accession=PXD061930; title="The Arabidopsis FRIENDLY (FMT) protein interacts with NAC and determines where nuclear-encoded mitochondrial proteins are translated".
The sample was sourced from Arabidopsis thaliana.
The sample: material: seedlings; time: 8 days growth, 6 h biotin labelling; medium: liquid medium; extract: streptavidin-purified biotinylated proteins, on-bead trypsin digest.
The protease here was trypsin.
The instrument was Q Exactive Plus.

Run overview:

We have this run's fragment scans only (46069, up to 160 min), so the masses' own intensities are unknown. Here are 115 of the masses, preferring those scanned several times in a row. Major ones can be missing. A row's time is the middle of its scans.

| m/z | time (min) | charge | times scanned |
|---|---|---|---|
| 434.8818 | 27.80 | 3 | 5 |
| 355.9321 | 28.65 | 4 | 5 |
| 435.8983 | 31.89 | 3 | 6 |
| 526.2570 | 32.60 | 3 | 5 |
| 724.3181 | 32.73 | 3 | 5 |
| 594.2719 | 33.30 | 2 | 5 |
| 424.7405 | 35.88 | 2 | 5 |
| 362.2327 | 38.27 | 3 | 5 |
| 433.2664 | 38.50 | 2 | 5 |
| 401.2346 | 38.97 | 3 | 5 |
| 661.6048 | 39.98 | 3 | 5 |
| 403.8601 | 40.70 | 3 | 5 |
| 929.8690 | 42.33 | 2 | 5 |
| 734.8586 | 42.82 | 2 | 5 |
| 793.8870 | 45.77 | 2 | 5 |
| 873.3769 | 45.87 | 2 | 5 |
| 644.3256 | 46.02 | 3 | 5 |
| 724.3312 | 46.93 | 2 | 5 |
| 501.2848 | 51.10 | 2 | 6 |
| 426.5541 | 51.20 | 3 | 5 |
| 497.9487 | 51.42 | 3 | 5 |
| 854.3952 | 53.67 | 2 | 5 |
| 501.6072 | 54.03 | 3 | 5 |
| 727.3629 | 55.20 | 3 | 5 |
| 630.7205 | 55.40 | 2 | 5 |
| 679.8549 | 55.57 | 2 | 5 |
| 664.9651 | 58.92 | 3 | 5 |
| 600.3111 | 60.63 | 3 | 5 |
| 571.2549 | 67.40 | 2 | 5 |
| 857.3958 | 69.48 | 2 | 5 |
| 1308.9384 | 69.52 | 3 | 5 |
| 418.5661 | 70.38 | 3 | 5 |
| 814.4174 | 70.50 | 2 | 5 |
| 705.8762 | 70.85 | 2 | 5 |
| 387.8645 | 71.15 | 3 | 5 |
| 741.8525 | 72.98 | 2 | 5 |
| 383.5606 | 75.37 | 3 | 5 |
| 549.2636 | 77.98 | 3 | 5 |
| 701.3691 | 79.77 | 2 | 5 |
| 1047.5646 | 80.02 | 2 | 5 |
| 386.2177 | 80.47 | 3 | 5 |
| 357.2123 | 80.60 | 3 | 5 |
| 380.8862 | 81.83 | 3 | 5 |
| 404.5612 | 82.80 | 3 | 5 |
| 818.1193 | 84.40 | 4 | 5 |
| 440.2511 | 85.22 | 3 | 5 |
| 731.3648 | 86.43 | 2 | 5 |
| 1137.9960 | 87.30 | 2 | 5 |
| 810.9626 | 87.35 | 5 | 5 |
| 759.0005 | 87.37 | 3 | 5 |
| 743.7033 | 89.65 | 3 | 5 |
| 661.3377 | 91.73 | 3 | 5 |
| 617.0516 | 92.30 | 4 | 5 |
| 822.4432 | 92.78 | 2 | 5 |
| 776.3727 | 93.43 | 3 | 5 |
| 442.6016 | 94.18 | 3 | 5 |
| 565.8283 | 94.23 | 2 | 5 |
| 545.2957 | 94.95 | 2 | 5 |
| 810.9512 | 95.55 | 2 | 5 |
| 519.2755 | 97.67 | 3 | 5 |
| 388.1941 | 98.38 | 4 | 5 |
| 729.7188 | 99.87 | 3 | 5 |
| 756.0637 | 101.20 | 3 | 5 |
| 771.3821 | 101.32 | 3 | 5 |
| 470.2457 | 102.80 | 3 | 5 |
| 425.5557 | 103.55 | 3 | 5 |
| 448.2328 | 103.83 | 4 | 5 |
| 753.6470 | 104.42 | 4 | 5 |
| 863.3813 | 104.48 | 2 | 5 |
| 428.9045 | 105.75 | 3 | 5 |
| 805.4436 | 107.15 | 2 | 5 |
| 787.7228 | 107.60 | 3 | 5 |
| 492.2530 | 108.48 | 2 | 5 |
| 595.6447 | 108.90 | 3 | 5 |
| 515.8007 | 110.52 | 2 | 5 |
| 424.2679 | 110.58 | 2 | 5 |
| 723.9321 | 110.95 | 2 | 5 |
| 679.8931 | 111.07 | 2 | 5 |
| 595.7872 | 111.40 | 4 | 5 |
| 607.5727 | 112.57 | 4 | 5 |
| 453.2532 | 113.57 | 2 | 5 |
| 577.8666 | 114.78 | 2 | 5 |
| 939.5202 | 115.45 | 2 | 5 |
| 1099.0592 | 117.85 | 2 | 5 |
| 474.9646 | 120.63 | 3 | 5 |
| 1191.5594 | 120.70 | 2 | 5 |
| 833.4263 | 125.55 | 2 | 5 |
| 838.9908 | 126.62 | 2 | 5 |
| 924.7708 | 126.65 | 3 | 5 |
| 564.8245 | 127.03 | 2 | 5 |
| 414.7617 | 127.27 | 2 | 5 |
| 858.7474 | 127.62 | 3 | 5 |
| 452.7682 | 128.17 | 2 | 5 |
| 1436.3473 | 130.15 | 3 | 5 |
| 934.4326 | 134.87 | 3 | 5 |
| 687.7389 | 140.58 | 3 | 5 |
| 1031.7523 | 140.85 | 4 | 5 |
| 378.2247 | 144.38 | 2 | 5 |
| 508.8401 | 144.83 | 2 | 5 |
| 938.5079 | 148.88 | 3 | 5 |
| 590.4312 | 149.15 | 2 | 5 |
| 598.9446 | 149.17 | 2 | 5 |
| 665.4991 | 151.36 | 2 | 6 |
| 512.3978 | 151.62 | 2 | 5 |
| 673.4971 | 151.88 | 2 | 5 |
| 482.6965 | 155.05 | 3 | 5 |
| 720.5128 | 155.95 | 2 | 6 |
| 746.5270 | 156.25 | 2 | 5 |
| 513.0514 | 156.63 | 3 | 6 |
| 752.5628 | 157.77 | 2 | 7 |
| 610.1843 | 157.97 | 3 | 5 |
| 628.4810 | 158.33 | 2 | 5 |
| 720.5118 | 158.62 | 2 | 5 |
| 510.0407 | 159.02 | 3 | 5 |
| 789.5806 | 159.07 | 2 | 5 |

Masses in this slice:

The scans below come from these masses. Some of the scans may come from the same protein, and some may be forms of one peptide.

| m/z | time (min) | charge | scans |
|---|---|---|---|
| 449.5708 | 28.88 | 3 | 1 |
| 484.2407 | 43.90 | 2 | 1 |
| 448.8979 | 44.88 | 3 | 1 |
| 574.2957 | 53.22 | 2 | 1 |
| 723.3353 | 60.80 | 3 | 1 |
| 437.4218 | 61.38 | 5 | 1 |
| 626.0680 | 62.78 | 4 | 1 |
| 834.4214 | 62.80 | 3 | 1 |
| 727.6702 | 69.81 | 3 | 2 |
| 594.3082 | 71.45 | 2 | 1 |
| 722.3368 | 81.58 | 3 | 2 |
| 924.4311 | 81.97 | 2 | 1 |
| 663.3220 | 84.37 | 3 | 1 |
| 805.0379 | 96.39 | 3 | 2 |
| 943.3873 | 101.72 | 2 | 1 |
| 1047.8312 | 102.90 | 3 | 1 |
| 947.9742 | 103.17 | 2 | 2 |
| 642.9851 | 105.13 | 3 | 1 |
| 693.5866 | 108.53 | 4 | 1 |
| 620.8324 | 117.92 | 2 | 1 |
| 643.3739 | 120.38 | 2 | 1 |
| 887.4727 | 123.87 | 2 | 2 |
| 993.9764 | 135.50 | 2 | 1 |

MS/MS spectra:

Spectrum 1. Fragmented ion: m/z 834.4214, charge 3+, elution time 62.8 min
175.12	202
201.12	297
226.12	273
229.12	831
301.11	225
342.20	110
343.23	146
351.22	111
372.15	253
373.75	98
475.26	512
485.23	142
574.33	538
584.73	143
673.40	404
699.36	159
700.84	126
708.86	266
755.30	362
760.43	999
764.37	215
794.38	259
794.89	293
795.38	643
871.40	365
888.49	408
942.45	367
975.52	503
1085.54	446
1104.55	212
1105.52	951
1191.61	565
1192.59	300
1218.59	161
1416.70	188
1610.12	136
Ranked matches:
  VEINKDKEEPQSESQSVVSNVR | very high
Protein: GYF domain-containing protein (At1g24300, F4I983)
Peak annotations:
* 175.12 = y1
* 201.12 = a2
* 226.12 = int(PQ)
* 229.12 = b2
* 342.20 = b3
* 475.26 = y4
* 574.33 = y5
* 673.40 = y6
* 699.36 = b6
* 708.86 = y13++
* 760.43 = y7
* 764.37 = y14-H2O++
* 871.40 = b15++
* 888.49 = y8
* 975.52 = y9
* 1085.54 = b9
* 1104.55 = y10
* 1105.52 = b20-H2O++
* 1191.61 = y11
* 1192.59 = y21-H2O++
* 1416.70 = y13

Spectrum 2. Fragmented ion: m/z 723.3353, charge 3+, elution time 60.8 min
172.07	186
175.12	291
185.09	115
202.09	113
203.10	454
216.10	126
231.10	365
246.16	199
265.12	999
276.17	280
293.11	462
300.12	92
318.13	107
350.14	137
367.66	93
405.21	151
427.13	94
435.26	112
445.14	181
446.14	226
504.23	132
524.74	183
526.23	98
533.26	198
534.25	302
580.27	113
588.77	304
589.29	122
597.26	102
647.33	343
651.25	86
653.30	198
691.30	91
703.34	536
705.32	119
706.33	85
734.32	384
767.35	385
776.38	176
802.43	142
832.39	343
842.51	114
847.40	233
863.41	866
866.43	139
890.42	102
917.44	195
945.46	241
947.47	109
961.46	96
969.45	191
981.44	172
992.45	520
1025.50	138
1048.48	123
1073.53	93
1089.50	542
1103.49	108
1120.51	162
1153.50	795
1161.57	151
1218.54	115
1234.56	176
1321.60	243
Ranked matches:
  TESAHAHISNQESELEETR | very high
Protein: GYF domain-containing protein (At1g24300, F4I983)
Peak annotations:
* 175.12 = y1
* 203.10 = a2
* 231.10 = b2
* 276.17 = y2
* 300.12 = b3-H2O
* 318.13 = b3
* 367.66 = b7++
* 405.21 = y3
* 524.74 = b10++
* 526.23 = b5
* 534.25 = y4
* 588.77 = b11++
* 597.26 = b6
* 647.33 = y5
* 734.32 = b7
* 776.38 = y6
* 847.40 = b8
* 863.41 = y7
* 890.42 = y15++
* 969.45 = y17++
* 992.45 = y8
* 1048.48 = b10
* 1103.49 = y9-NH3
* 1120.51 = y9
* 1234.56 = y10

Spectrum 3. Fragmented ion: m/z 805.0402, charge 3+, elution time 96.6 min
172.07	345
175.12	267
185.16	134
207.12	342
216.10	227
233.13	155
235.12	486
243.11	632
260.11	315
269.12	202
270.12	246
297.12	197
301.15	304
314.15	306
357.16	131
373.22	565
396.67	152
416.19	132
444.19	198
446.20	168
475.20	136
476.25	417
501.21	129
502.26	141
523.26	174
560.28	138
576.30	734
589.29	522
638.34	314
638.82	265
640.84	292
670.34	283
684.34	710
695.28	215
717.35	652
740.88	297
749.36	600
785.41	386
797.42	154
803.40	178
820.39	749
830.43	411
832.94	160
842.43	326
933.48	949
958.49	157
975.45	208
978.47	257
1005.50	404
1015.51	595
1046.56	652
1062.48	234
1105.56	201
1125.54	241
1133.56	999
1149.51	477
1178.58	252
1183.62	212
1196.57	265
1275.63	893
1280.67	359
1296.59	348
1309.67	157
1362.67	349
Ranked matches:
  MQSQYGPMQSPYGQLQSEPTR | high
Protein: GYF domain-containing protein (At1g24300, F4I983)
Peak annotations:
* 175.12 = y1
* 260.11 = b2
* 357.16 = int(PMQ)
* 373.22 = y3
* 444.19 = int(PMQS)
* 446.20 = int(QYGP)
* 475.20 = b4
* 502.26 = y4
* 589.29 = y5
* 695.28 = b6
* 717.35 = y6
* 830.43 = y7
* 958.49 = y8
* 1015.51 = y9
* 1178.58 = y10
* 1275.63 = y11
* 1362.67 = y12

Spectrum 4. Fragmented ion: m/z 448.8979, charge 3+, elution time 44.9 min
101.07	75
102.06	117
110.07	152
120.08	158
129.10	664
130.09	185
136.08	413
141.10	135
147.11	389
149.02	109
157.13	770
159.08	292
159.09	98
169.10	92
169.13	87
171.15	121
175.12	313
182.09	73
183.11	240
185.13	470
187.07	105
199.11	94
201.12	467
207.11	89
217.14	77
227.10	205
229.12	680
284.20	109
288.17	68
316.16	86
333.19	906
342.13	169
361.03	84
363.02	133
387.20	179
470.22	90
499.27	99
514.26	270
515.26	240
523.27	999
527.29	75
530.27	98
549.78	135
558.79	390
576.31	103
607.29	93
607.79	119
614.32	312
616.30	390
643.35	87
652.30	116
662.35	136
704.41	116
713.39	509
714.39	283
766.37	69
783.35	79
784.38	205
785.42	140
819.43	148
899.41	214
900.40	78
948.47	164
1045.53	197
Ranked matches:
  LDAPEDKKDWK | very high
Protein: GYF domain-containing protein (At1g24300, F4I983)
Peak annotations:
* 102.06 = immonium E
* 129.10 = y1-H2O
* 130.09 = y1-NH3
* 141.10 = int(AP-CO)
* 147.11 = y1
* 159.08 = int(DA-CO)
* 159.09 = immonium W
* 169.10 = int(AP)
* 187.07 = int(DA)
* 199.11 = int(PE-CO)
* 201.12 = a2
* 227.10 = int(PE)
* 229.12 = b2
* 316.16 = y2-NH3
* 333.19 = y2
* 342.13 = int(PED)
* 470.22 = int(PEDK)
* 514.26 = y8-H2O++
* 523.27 = y8++
* 549.78 = y9-H2O++
* 558.79 = y9++
* 576.31 = y4
* 607.29 = y10-H2O++
* 607.79 = y10-NH3++
* 616.30 = y10++
* 704.41 = y5
* 819.43 = y6
* 948.47 = y7
* 1045.53 = y8
Likely also present: AIVVQPDR, 2+, precursor 449.26. Ions: y1 175.12, b2 185.13, b3 284.20, y3 387.20, y4 515.26, y5 614.32, y6 713.39

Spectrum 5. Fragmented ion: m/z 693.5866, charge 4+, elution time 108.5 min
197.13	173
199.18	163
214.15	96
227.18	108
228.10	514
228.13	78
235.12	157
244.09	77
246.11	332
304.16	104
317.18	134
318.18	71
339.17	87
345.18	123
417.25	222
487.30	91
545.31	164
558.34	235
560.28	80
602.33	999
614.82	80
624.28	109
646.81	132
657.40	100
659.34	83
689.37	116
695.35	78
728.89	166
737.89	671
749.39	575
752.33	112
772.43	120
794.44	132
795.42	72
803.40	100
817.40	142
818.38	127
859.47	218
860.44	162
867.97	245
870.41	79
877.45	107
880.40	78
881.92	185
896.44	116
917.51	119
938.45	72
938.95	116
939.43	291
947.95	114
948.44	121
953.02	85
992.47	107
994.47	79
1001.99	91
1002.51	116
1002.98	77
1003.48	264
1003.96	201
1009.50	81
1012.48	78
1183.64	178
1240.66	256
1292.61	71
Ranked matches:
  QLDFHQQQQRPPFEDQFGQLER | high
Protein: GYF domain-containing protein (At1g24300, F4I983)
Peak annotations:
* 214.15 = a2
* 244.09 = int(DQ)
* 304.16 = y2
* 339.17 = b3-H2O
* 417.25 = y3
* 545.31 = y4
* 602.33 = y5
* 624.28 = b5-NH3
* 646.81 = b10-NH3++
* 695.35 = b11-NH3++
* 749.39 = y6
* 752.33 = b6-NH3
* 817.40 = b13-NH3++
* 877.45 = y7
* 880.40 = b7-NH3
* 881.92 = b14-NH3++
* 938.95 = b15-H2O++
* 939.43 = b15-NH3++
* 947.95 = b15++
* 992.47 = y8
* 1001.99 = y16++
* 1002.98 = b16-H2O++
* 1003.48 = b16-NH3++
* 1292.61 = b10-NH3

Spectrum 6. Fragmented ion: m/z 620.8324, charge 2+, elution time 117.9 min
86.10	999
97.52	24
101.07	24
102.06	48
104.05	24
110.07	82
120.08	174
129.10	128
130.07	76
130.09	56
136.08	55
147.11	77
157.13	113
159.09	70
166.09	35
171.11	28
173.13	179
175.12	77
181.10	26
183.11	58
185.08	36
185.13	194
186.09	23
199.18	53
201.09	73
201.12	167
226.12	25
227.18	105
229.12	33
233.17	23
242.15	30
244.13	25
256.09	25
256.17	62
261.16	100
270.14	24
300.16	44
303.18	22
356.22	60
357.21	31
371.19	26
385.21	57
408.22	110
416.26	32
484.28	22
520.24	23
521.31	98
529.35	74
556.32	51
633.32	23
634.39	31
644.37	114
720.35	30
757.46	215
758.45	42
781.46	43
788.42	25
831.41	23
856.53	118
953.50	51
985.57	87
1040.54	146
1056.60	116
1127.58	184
Ranked matches:
  ISSGDFLLFNK | very high
Protein: ASCH domain-containing protein (At3g03320, A0A654F3P9)
Peak annotations:
* 86.10 = immonium L/I
* 120.08 = immonium F
* 129.10 = y1-H2O
* 130.09 = y1-NH3
* 147.11 = y1
* 173.13 = a2
* 183.11 = b2-H2O
* 199.18 = int(LL-CO)
* 201.12 = b2
* 227.18 = int(LL)
* 244.13 = y2-NH3
* 261.16 = y2
* 270.14 = b3-H2O
* 408.22 = y3
* 521.31 = y4
* 634.39 = y5
* 720.35 = b7
* 781.46 = y6
* 953.50 = y8
* 1040.54 = y9
* 1127.58 = y10
Likely also present: LAAEVLDIIQR, 2+, precursor 620.87. Ions: y1 175.12, b2 185.13, b3 256.17, y2 303.18, b4 385.21, y3 416.26, b5 484.28, y4 529.35, y5 644.37, y6 757.46, y7 856.53, y8 985.57, y9 1056.60

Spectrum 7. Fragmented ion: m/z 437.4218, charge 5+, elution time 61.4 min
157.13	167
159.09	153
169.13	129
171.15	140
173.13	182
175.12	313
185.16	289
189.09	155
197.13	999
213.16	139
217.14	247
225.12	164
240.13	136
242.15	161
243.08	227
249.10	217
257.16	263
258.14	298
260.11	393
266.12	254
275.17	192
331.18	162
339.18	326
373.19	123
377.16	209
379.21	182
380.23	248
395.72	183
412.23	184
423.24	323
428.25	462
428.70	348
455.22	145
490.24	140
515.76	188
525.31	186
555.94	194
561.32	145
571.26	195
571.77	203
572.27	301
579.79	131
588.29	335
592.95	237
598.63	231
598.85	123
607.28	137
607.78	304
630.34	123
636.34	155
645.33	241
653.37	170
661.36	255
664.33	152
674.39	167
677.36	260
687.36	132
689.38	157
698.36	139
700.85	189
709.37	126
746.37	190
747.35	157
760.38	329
Ranked matches:
  MQLQQHQLEQEHQLHQK | very high
Protein: GYF domain-containing protein (At1g24300, F4I983)
Peak annotations:
* 243.08 = b2-NH3
* 257.16 = y2-H2O
* 258.14 = y2-NH3
* 260.11 = b2
* 275.17 = y2
* 373.19 = b3
* 379.21 = int(HQL)
* 395.72 = y6++
* 412.23 = y3
* 515.76 = y8-NH3++
* 525.31 = y4
* 579.79 = y9-H2O++
* 636.34 = y5-NH3
* 645.33 = y10++
* 653.37 = y5
* 700.85 = y11-NH3++
* 709.37 = y11++

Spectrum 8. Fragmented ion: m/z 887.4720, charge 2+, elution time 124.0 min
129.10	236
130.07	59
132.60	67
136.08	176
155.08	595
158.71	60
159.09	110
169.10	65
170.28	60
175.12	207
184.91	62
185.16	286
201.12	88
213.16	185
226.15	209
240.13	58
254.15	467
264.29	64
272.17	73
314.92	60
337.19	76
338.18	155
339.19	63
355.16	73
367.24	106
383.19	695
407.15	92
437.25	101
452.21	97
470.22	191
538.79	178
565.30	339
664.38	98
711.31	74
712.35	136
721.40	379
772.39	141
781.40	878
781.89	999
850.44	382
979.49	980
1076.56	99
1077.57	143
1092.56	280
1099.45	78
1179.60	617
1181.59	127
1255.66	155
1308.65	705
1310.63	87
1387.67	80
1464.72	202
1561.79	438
Ranked matches:
  VLPGVESIEEGVQVYR | very high
Protein: ASCH domain-containing protein (At3g03320, A0A654F3P9)
Peak annotations:
* 136.08 = immonium Y
* 155.08 = int(PG)
* 175.12 = y1
* 185.16 = a2
* 201.12 = int(SI)
* 213.16 = b2
* 254.15 = int(PGV)
* 338.18 = y2
* 367.24 = b4
* 383.19 = int(PGVE)
* 437.25 = y3
* 470.22 = int(PGVES)
* 565.30 = y4
* 664.38 = y5
* 721.40 = y6
* 772.39 = y14-H2O++
* 781.40 = y14++
* 781.89 = y14++ M+1
* 850.44 = y7
* 979.49 = y8
* 1092.56 = y9
* 1179.60 = y10
* 1308.65 = y11
* 1464.72 = y13
* 1561.79 = y14

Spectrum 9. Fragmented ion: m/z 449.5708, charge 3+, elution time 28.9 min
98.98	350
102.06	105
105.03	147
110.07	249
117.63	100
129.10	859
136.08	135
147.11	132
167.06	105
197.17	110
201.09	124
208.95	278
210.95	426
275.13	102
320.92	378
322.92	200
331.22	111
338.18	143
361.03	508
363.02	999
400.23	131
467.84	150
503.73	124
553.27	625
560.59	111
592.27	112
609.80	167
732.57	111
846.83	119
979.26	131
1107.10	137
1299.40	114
Ranked matches:
  KIVSEN[+0.9840]ETNRR | high
  KIVSENETN[+0.9840]RR | very low
These differ only in where the modification sits.
Protein: GYF domain-containing protein (At1g24300, F4I983)
Peak annotations, assuming the first:
* 102.06 = immonium E
* 331.22 = y2
* 338.18 = y5++
* 503.73 = y8++
* 553.27 = y9++
* 609.80 = y10++

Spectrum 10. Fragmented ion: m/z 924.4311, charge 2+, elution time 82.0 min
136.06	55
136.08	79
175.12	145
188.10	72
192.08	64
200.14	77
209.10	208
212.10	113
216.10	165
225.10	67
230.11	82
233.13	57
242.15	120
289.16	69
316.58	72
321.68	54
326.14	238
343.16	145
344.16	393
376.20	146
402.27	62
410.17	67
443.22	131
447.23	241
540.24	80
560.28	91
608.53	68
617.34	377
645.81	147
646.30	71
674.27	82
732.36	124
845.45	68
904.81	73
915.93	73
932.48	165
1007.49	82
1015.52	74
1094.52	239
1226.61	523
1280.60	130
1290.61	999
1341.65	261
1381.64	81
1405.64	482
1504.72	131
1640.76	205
Ranked matches:
  NTQVDPNM[+15.9949]SLDGLASNR | very high
Protein: GYF domain-containing protein (At1g24300, F4I983)
Peak annotations:
* 175.12 = y1
* 188.10 = a2
* 212.10 = int(PN)
* 216.10 = b2
* 230.11 = int(TQ)
* 242.15 = int(GLA)
* 289.16 = y2
* 326.14 = b3-H2O
* 343.16 = int(QVD)
* 344.16 = b3
* 376.20 = y3
* 443.22 = b4
* 447.23 = y4
* 540.24 = b5-H2O
* 617.34 = y6
* 645.81 = y12++
* 732.36 = y7
* 845.45 = y8
* 915.93 = precursor-NH3++
* 932.48 = y9
* 1015.52 = y10-CH4SO
* 1226.61 = y12-CH4SO
* 1290.61 = y12
* 1341.65 = y13-CH4SO
* 1405.64 = y13
* 1504.72 = y14

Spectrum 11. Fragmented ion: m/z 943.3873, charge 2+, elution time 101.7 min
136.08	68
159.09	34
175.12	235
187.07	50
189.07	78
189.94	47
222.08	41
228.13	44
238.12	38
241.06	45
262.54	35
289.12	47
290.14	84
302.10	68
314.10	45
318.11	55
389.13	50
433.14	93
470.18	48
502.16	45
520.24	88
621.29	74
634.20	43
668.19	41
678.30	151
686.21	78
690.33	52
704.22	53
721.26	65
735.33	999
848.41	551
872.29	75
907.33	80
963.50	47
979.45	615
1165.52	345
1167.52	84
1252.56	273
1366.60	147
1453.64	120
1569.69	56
Ranked matches:
  MGEDSNSWMLGGTTEDR | very high
Protein: GYF domain-containing protein (At1g24300, F4I983)
Peak annotations:
* 159.09 = immonium W
* 175.12 = y1
* 187.07 = int(GE)
* 189.07 = b2
* 228.13 = int(LGG)
* 290.14 = y2
* 302.10 = int(GED)
* 318.11 = b3
* 389.13 = int(GEDS)
* 433.14 = b4
* 502.16 = b5-H2O
* 520.24 = y4
* 621.29 = y5
* 678.30 = y6
* 704.22 = b7-NH3
* 735.33 = y7
* 848.41 = y8
* 907.33 = b8
* 979.45 = y9
* 1165.52 = y10
* 1252.56 = y11
* 1366.60 = y12
* 1453.64 = y13

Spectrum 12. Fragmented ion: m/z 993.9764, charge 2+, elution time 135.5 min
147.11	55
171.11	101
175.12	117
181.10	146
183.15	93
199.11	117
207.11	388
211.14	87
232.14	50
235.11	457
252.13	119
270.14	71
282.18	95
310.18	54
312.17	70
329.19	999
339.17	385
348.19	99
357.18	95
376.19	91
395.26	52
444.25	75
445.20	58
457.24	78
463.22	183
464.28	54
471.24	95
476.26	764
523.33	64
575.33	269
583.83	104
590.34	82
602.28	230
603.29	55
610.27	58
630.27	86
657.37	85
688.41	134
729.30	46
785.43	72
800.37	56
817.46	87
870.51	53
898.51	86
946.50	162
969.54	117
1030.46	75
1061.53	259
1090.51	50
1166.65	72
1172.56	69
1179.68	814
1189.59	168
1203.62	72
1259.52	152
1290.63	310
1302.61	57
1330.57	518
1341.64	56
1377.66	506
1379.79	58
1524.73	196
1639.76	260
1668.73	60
Ranked matches:
  SFLDFSTQDEEIVFPGR | very high
Protein: GYF domain-containing protein (At1g24300, F4I983)
Peak annotations:
* 175.12 = y1
* 207.11 = a2
* 232.14 = y2
* 235.11 = b2
* 312.17 = y3-NH3
* 329.19 = y3
* 348.19 = b3
* 376.19 = int(FLD)
* 463.22 = b4
* 476.26 = y4
* 575.33 = y5
* 688.41 = y6
* 817.46 = y7
* 946.50 = y8
* 1061.53 = y9
* 1172.56 = y10-NH3
* 1189.59 = y10
* 1290.63 = y11
* 1377.66 = y12
* 1524.73 = y13
* 1639.76 = y14
Likely also present: AVYHMPTTENDAPTASIPLALQSLFYK, 3+, precursor 993.50. Ions: y1 147.11, b2 171.11, y2 310.18, y3 457.24, b4 471.24, b5 602.28, b7 800.37, y7 898.51, y8 969.54, b9 1030.46, y10 1179.68, b12 1330.57, y12 1379.79

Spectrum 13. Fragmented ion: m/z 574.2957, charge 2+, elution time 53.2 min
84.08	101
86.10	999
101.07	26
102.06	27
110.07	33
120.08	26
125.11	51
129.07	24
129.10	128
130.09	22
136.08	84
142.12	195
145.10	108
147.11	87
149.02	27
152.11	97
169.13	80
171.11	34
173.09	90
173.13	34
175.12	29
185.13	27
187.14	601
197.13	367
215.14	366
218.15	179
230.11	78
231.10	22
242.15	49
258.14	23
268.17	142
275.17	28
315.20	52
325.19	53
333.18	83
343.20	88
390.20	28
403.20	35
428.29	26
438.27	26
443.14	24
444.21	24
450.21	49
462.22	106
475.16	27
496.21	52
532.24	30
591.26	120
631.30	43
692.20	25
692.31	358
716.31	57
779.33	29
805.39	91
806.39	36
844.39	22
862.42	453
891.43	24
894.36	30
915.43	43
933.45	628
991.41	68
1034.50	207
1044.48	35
Ranked matches:
  LTAGLTEEDAK | very high
Protein: ATP synthase small subunit 6-A, mitochondrial (ATP6, P0DO44)
Peak annotations:
* 84.08 = immonium K-NH3
* 86.10 = immonium L/I
* 101.07 = int(AG-CO)
* 102.06 = immonium E
* 129.07 = int(AG)
* 129.10 = y1-H2O
* 130.09 = y1-NH3
* 145.10 = int(TA-CO)
* 147.11 = y1
* 171.11 = int(GL)
* 173.09 = int(TA)
* 187.14 = a2
* 197.13 = b2-H2O
* 215.14 = b2
* 218.15 = y2
* 230.11 = int(TAG)
* 231.10 = int(TE)
* 242.15 = int(AGL)
* 268.17 = b3-H2O
* 315.20 = a4
* 325.19 = b4-H2O
* 333.18 = y3
* 343.20 = b4
* 403.20 = y7++
* 438.27 = b5-H2O
* 444.21 = y4-H2O
* 462.22 = y4
* 475.16 = int(TEED)
* 591.26 = y5
* 692.31 = y6
* 805.39 = y7
* 862.42 = y8
* 933.45 = y9
* 1034.50 = y10

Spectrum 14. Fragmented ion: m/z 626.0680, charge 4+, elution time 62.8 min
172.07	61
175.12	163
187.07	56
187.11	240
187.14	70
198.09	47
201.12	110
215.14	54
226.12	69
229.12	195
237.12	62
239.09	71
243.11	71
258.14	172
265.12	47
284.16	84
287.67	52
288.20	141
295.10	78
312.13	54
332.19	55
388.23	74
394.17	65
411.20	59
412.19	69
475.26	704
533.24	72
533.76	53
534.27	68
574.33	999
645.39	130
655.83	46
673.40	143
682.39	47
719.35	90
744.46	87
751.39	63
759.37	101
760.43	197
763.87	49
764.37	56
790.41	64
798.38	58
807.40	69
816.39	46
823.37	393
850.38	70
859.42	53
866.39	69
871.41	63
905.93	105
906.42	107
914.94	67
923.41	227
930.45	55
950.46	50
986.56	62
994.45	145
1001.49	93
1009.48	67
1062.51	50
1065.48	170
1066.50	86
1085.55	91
The same neutral mass as scan 1, at another charge and at about the same time. Recurring here: scan 1's b2, b9, b15++, y1, y4, y5, y6 and y7.
Ranked matches:
  VEINKDKEEPQSESQSVVSNVR | very high
Protein: GYF domain-containing protein (At1g24300, F4I983)
Peak annotations:
* 175.12 = y1
* 187.11 = int(SV)
* 201.12 = a2
* 226.12 = int(PQ)
* 229.12 = b2
* 258.14 = int(KE)
* 284.16 = b5-NH3++
* 287.67 = y5++
* 388.23 = y3
* 475.26 = y4
* 534.27 = b9-H2O++
* 574.33 = y5
* 655.83 = b11++
* 673.40 = y6
* 760.43 = y7
* 763.87 = b13++
* 764.37 = y14-H2O++
* 798.38 = b14-H2O++
* 871.41 = b15++
* 905.93 = b16-H2O++
* 906.42 = b16-NH3++
* 914.94 = b16++
* 950.46 = y17-H2O++
* 1085.55 = b9

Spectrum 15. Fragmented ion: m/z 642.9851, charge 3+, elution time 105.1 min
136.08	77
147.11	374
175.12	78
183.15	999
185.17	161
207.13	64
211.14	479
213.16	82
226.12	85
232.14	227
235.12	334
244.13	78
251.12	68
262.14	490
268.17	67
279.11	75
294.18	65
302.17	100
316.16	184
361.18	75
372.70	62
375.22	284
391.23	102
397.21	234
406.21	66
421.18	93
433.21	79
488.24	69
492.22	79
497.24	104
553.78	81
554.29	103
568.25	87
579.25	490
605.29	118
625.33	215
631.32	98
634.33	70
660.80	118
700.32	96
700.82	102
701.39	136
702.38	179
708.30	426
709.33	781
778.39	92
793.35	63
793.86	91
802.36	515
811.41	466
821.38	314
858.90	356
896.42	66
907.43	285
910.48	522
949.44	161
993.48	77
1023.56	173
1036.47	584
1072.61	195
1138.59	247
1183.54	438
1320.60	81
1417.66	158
Ranked matches:
  IPIGEPHFSQLESMEGR | very high
Protein: GYF domain-containing protein (At1g24300, F4I983)
Peak annotations:
* 175.12 = y1
* 183.15 = a2
* 211.14 = b2
* 232.14 = y2
* 235.12 = int(PH)
* 268.17 = int(PIG)
* 361.18 = y3
* 372.70 = b7++
* 397.21 = int(PIGE)
* 421.18 = int(GEPH)
* 492.22 = y4
* 553.78 = b10++
* 579.25 = y5
* 605.29 = y16+++
* 631.32 = int(PIGEPH)
* 660.80 = y11++
* 700.32 = y12-H2O++
* 700.82 = y12-NH3++
* 708.30 = y6
* 709.33 = y12++
* 793.35 = y14-H2O++
* 793.86 = y14-H2O++ M+1
* 802.36 = y14++
* 821.38 = y7
* 858.90 = y15++
* 907.43 = y16++
* 949.44 = y8
* 1036.47 = y9
* 1183.54 = y10
* 1320.60 = y11
* 1417.66 = y12

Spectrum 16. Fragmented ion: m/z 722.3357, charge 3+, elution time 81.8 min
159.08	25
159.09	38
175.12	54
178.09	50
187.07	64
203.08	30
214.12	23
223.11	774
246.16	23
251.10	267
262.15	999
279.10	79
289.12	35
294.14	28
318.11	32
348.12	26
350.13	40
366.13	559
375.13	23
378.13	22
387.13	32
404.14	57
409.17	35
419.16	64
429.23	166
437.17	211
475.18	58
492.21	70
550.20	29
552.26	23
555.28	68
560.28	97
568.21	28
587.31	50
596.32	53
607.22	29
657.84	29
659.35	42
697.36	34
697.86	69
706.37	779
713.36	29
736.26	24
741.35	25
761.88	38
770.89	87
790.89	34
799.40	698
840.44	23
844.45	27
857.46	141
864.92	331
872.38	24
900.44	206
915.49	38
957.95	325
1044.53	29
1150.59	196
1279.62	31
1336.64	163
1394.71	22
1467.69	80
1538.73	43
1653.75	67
Ranked matches:
  SYDAMGEPTGAIDNRPIDSR | very high
Protein: GYF domain-containing protein (At1g24300, F4I983)
Peak annotations:
* 159.08 = int(TG)
* 175.12 = y1
* 187.07 = int(DA)
* 203.08 = int(AM)
* 223.11 = a2
* 251.10 = b2
* 262.15 = y2
* 279.10 = int(YD)
* 318.11 = int(DAM)
* 348.12 = b3-H2O
* 350.13 = int(YDA)
* 366.13 = b3
* 375.13 = int(DAMG)
* 409.17 = a4
* 419.16 = b4-H2O
* 429.23 = y7++
* 437.17 = b4
* 550.20 = b5-H2O
* 555.28 = int(PTGAID)
* 568.21 = b5
* 587.31 = y5
* 607.22 = b6-H2O
* 657.84 = y12++
* 697.36 = y13-H2O++
* 697.86 = y13-NH3++
* 706.37 = y13++
* 736.26 = b7-H2O
* 761.88 = y14-H2O++
* 770.89 = y14++
* 799.40 = y15++
* 840.44 = y7-NH3
* 857.46 = y7
* 864.92 = y16++
* 900.44 = y17++
* 957.95 = y18++
* 1394.71 = y13-NH3

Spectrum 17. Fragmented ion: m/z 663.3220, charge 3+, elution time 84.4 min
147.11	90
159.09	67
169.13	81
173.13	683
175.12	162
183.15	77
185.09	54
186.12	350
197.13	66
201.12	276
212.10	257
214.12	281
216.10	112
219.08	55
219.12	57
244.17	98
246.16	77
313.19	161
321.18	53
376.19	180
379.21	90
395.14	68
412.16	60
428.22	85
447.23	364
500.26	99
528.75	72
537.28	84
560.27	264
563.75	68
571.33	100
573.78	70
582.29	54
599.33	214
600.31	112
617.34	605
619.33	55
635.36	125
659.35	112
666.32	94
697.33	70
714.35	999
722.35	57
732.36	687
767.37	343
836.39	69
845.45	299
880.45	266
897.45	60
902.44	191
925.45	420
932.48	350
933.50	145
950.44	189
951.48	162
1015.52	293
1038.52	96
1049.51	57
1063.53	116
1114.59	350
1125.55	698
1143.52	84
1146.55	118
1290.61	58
Relative to scan 10, the neutral mass is about 140.10 Da heavier. Shared peaks include scan 10's y1, y3, y4, y6, y7, y8 and y9.
Ranked matches:
  RNTQVDPNMSLDGLASNR | high
Protein: GYF domain-containing protein (At1g24300, F4I983)
Peak annotations:
* 173.13 = int(SL-CO)
* 175.12 = y1
* 201.12 = int(SL)
* 212.10 = int(PN)
* 216.10 = int(NT)
* 219.08 = int(MS)
* 376.19 = y3
* 447.23 = y4
* 500.26 = b4
* 528.75 = b9++
* 563.75 = b10-NH3++
* 571.33 = a5
* 582.29 = b5-NH3
* 599.33 = b5
* 600.31 = y6-NH3
* 617.34 = y6
* 697.33 = b6-NH3
* 714.35 = b6
* 732.36 = y7
* 845.45 = y8
* 897.45 = a8
* 925.45 = b8
* 932.48 = y9
* 1063.53 = y10
* 1143.52 = b10

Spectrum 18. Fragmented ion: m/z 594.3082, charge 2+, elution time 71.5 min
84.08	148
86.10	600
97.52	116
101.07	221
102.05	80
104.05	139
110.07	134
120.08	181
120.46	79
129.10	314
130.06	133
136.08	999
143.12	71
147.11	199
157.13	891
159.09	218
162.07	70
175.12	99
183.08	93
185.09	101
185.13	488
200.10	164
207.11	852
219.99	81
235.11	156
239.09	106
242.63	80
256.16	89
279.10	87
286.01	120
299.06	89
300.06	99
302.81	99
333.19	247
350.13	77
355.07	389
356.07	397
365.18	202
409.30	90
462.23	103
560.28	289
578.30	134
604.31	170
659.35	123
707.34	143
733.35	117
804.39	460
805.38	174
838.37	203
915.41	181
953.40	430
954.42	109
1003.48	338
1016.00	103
Ranked matches:
  ALAQAEAAEWK | very high
Protein: NAD(H) kinase 1 (NADK1, Q56YN3)
Peak annotations:
* 84.08 = immonium K-NH3
* 86.10 = immonium L/I
* 101.07 = immonium Q
* 102.05 = immonium E
* 129.10 = y1-H2O
* 147.11 = y1
* 157.13 = a2
* 159.09 = immonium W
* 185.13 = b2
* 256.16 = b3
* 333.19 = y2
* 462.23 = y3
* 604.31 = y5
* 733.35 = y6
* 804.39 = y7
* 915.41 = y8-NH3
* 1003.48 = y9

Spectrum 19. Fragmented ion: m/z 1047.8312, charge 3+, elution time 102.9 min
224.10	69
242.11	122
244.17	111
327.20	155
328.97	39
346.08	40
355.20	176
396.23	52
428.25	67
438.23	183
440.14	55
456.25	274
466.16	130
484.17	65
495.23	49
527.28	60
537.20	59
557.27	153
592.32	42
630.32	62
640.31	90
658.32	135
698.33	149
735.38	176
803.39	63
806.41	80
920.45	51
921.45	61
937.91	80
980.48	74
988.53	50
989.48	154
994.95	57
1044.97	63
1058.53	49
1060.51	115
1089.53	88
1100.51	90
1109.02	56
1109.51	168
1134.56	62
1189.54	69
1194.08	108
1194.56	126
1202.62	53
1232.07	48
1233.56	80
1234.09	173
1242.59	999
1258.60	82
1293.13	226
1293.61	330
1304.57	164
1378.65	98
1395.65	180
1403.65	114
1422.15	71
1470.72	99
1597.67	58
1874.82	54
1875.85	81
Ranked matches:
  MAPSGLTPGIQTLGGYSDHGGSHNAPSTFGAR | high
Protein: GYF domain-containing protein (At1g24300, F4I983)
Peak annotations:
* 224.10 = int(PSG-H2O)
* 242.11 = int(PSG)
* 355.20 = int(PSGL)
* 396.23 = int(PGIQ)
* 456.25 = int(PSGLT)
* 557.27 = b6
* 630.32 = a7
* 640.31 = b7-H2O
* 658.32 = b7
* 698.33 = y14++
* 735.38 = y7
* 806.41 = y8
* 920.45 = y9
* 937.91 = y19++
* 980.48 = y30+++
* 1044.97 = y21++
* 1100.51 = y22-NH3++
* 1109.02 = y22++
* 1194.08 = y24++
* 1233.56 = y25-H2O++
* 1234.09 = y25-NH3++
* 1242.59 = y25++
* 1258.60 = y13
* 1293.13 = y26++
* 1395.65 = y14
* 1874.82 = y19

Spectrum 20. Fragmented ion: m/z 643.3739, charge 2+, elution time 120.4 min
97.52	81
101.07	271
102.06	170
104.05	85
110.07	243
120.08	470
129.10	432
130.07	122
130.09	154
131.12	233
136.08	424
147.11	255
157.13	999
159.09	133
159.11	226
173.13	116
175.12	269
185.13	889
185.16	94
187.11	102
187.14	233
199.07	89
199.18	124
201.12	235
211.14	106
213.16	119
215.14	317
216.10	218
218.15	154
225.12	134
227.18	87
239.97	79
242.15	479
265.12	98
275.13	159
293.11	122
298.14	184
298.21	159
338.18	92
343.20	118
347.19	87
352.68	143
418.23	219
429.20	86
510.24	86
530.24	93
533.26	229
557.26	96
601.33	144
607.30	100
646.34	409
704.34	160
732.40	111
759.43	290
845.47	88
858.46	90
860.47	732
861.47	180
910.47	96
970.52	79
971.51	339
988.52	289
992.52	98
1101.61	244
Ranked matches:
  AILQTILDAEAK | very high
Protein: Acyl-coenzyme A oxidase 3, peroxisomal (ACX3, P0CZ23)
Peak annotations:
* 101.07 = immonium Q
* 102.06 = immonium E
* 129.10 = y1-H2O
* 130.09 = y1-NH3
* 147.11 = y1
* 157.13 = a2
* 185.13 = b2
* 187.14 = int(TI-CO)
* 199.18 = int(IL-CO)
* 201.12 = y2-NH3
* 215.14 = int(TI)
* 218.15 = y2
* 227.18 = int(IL)
* 242.15 = int(LQ)
* 298.21 = b3
* 343.20 = int(LQT)
* 347.19 = y3
* 418.23 = y4
* 429.20 = int(LDAE)
* 533.26 = y5
* 646.34 = y6
* 759.43 = y7
* 860.47 = y8
* 970.52 = y9-H2O
* 971.51 = y9-NH3
* 988.52 = y9
* 1101.61 = y10

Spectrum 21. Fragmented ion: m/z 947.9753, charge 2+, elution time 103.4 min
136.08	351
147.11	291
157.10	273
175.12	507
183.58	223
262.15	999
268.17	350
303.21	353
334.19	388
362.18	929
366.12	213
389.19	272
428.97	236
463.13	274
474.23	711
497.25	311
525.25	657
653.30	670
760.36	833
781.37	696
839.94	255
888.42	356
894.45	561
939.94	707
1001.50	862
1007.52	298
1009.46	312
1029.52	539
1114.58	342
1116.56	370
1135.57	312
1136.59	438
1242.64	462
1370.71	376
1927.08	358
Ranked matches:
  [-17.0265]-QLHYQQILQGQTPDSR | very high
Protein: GYF domain-containing protein (At1g24300, F4I983)
Peak annotations:
* 136.08 = immonium Y
* 175.12 = y1
* 262.15 = y2
* 334.19 = a3
* 362.18 = b3
* 474.23 = y4
* 497.25 = a4
* 525.25 = b4
* 653.30 = b5
* 760.36 = y7
* 781.37 = b6
* 888.42 = y8
* 894.45 = b7
* 1001.50 = y9
* 1007.52 = b8
* 1114.58 = y10
* 1135.57 = b9
* 1242.64 = y11
* 1370.71 = y12

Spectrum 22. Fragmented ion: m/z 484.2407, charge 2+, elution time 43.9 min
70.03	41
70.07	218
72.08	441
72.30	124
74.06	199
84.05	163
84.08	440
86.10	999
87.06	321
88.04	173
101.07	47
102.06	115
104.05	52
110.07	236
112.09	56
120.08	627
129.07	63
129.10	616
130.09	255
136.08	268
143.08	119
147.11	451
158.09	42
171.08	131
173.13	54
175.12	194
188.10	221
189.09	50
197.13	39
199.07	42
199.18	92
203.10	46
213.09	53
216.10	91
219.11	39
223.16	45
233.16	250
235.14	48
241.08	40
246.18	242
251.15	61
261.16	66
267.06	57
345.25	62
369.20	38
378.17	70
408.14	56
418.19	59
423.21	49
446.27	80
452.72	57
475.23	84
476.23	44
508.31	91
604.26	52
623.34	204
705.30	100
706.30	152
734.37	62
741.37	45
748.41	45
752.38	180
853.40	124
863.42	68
Ranked matches:
  NTEDYVVK | very high
Protein: Acyl-coenzyme A oxidase 3, peroxisomal (ACX3, P0CZ23)
Peak annotations:
* 72.08 = immonium V
* 74.06 = immonium T
* 84.05 = immonium E-H2O
* 84.08 = immonium K-NH3
* 87.06 = a1
* 88.04 = immonium D
* 102.06 = immonium E
* 129.10 = y1-H2O
* 130.09 = y1-NH3
* 136.08 = immonium Y
* 147.11 = y1
* 188.10 = a2
* 199.07 = b2-NH3
* 216.10 = b2
* 246.18 = y2
* 345.25 = y3
* 378.17 = int(DYV)
* 408.14 = int(EDY)
* 475.23 = precursor-H2O++
* 508.31 = y4
* 623.34 = y5
* 734.37 = y6-H2O
* 752.38 = y6

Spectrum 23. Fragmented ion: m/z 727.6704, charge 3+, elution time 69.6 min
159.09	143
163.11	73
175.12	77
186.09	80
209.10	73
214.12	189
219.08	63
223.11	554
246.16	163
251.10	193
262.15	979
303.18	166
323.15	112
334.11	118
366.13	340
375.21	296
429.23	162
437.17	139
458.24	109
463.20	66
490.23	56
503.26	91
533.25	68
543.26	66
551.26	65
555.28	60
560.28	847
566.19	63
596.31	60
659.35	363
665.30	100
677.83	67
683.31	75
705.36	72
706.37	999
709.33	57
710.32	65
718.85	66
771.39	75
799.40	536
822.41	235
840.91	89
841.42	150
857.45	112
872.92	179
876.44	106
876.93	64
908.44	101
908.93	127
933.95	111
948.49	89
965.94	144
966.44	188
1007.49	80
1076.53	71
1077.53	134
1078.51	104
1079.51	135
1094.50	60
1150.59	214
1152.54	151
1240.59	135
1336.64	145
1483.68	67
Against scan 16, the neutral mass is about 16.00 Da heavier. Shared peaks include scan 16's b2, b3, b4, y1, y2, y7++, y13++ and y15++. Moved by the same mass, divided by the ion's charge: that scan's y16++ to 872.92, y17++ to 908.44, y18++ to 965.94.
Ranked matches:
  SYDAM[+15.9949]GEPTGAIDNRPIDSR | high
Protein: GYF domain-containing protein (At1g24300, F4I983)
Peak annotations:
* 175.12 = y1
* 219.08 = int(AM[+15.9949])
* 223.11 = a2
* 251.10 = b2
* 262.15 = y2
* 334.11 = int(DAM[+15.9949])
* 366.13 = b3
* 429.23 = y7++
* 437.17 = b4
* 555.28 = int(PTGAID)
* 566.19 = b5-H2O
* 706.37 = y13++
* 799.40 = y15++
* 840.91 = y16-CH4SO++
* 841.42 = y16-CH4SO++ M+1
* 872.92 = y16++
* 908.44 = y17++
* 908.93 = y17++ M+1
* 933.95 = y18-CH4SO++
* 965.94 = y18++
* 966.44 = y18++ M+1

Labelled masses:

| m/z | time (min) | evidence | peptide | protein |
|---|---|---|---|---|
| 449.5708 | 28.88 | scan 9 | KIVSEN[+0.9840]ETNRR (site uncertain) | GYF domain-containing protein (F4I983) |
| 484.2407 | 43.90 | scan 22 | NTEDYVVK | ACX3 |
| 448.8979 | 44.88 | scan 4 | LDAPEDKKDWK | GYF domain-containing protein (F4I983) |
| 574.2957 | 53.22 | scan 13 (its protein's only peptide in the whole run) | LTAGLTEEDAK | ATP6 (rests on one peptide) |
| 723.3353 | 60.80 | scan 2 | TESAHAHISNQESELEETR | GYF domain-containing protein (F4I983) |
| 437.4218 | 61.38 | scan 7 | MQLQQHQLEQEHQLHQK | GYF domain-containing protein (F4I983) |
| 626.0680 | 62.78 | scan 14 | VEINKDKEEPQSESQSVVSNVR | GYF domain-containing protein (F4I983) |
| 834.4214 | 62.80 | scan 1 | VEINKDKEEPQSESQSVVSNVR | GYF domain-containing protein (F4I983) |
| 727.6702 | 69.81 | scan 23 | SYDAM[+15.9949]GEPTGAIDNRPIDSR | GYF domain-containing protein (F4I983) |
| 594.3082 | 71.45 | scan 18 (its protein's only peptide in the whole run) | ALAQAEAAEWK | NADK1 (rests on one peptide) |
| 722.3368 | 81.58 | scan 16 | SYDAMGEPTGAIDNRPIDSR | GYF domain-containing protein (F4I983) |
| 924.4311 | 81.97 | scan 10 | NTQVDPNM[+15.9949]SLDGLASNR | GYF domain-containing protein (F4I983) |
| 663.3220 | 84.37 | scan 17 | RNTQVDPNMSLDGLASNR | GYF domain-containing protein (F4I983) |
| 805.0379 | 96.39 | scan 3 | MQSQYGPMQSPYGQLQSEPTR | GYF domain-containing protein (F4I983) |
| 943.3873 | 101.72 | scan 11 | MGEDSNSWMLGGTTEDR | GYF domain-containing protein (F4I983) |
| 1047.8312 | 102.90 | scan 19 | MAPSGLTPGIQTLGGYSDHGGSHNAPSTFGAR | GYF domain-containing protein (F4I983) |
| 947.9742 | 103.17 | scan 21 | [-17.0265]-QLHYQQILQGQTPDSR | GYF domain-containing protein (F4I983) |
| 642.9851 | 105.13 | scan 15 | IPIGEPHFSQLESMEGR | GYF domain-containing protein (F4I983) |
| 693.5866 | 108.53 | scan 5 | QLDFHQQQQRPPFEDQFGQLER | GYF domain-containing protein (F4I983) |
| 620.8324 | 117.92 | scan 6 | ISSGDFLLFNK | ASCH domain-containing protein (A0A654F3P9) |
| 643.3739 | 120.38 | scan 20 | AILQTILDAEAK | ACX3 |
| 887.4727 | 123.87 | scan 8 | VLPGVESIEEGVQVYR | ASCH domain-containing protein (A0A654F3P9) |
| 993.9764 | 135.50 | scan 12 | SFLDFSTQDEEIVFPGR | GYF domain-containing protein (F4I983) |

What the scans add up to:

- Scans 1, 2, 3, 4, 5, 7, 9, 10, 11, 12, 14, 15, 16, 17, 19, 21 and 23: 15 peptides of GYF domain-containing protein (At1g24300, F4I983). These scans cover residues 70-91, 172-193, 535-553, 614-630, 699-736, 819-835, 847-862, 932-952, 1013-1034, 1105-1121, 1157-1173 and 1205-1236 of its 1495 residues.
- Scans 6 and 8: 2 peptides of ASCH domain-containing protein (At3g03320, A0A654F3P9). These scans cover residues 138-148 and 175-190 of its 244 residues.
- Scans 20 and 22: 2 peptides of Acyl-coenzyme A oxidase 3, peroxisomal (ACX3, P0CZ23). These scans cover residues 176-183 and 577-588 of its 675 residues.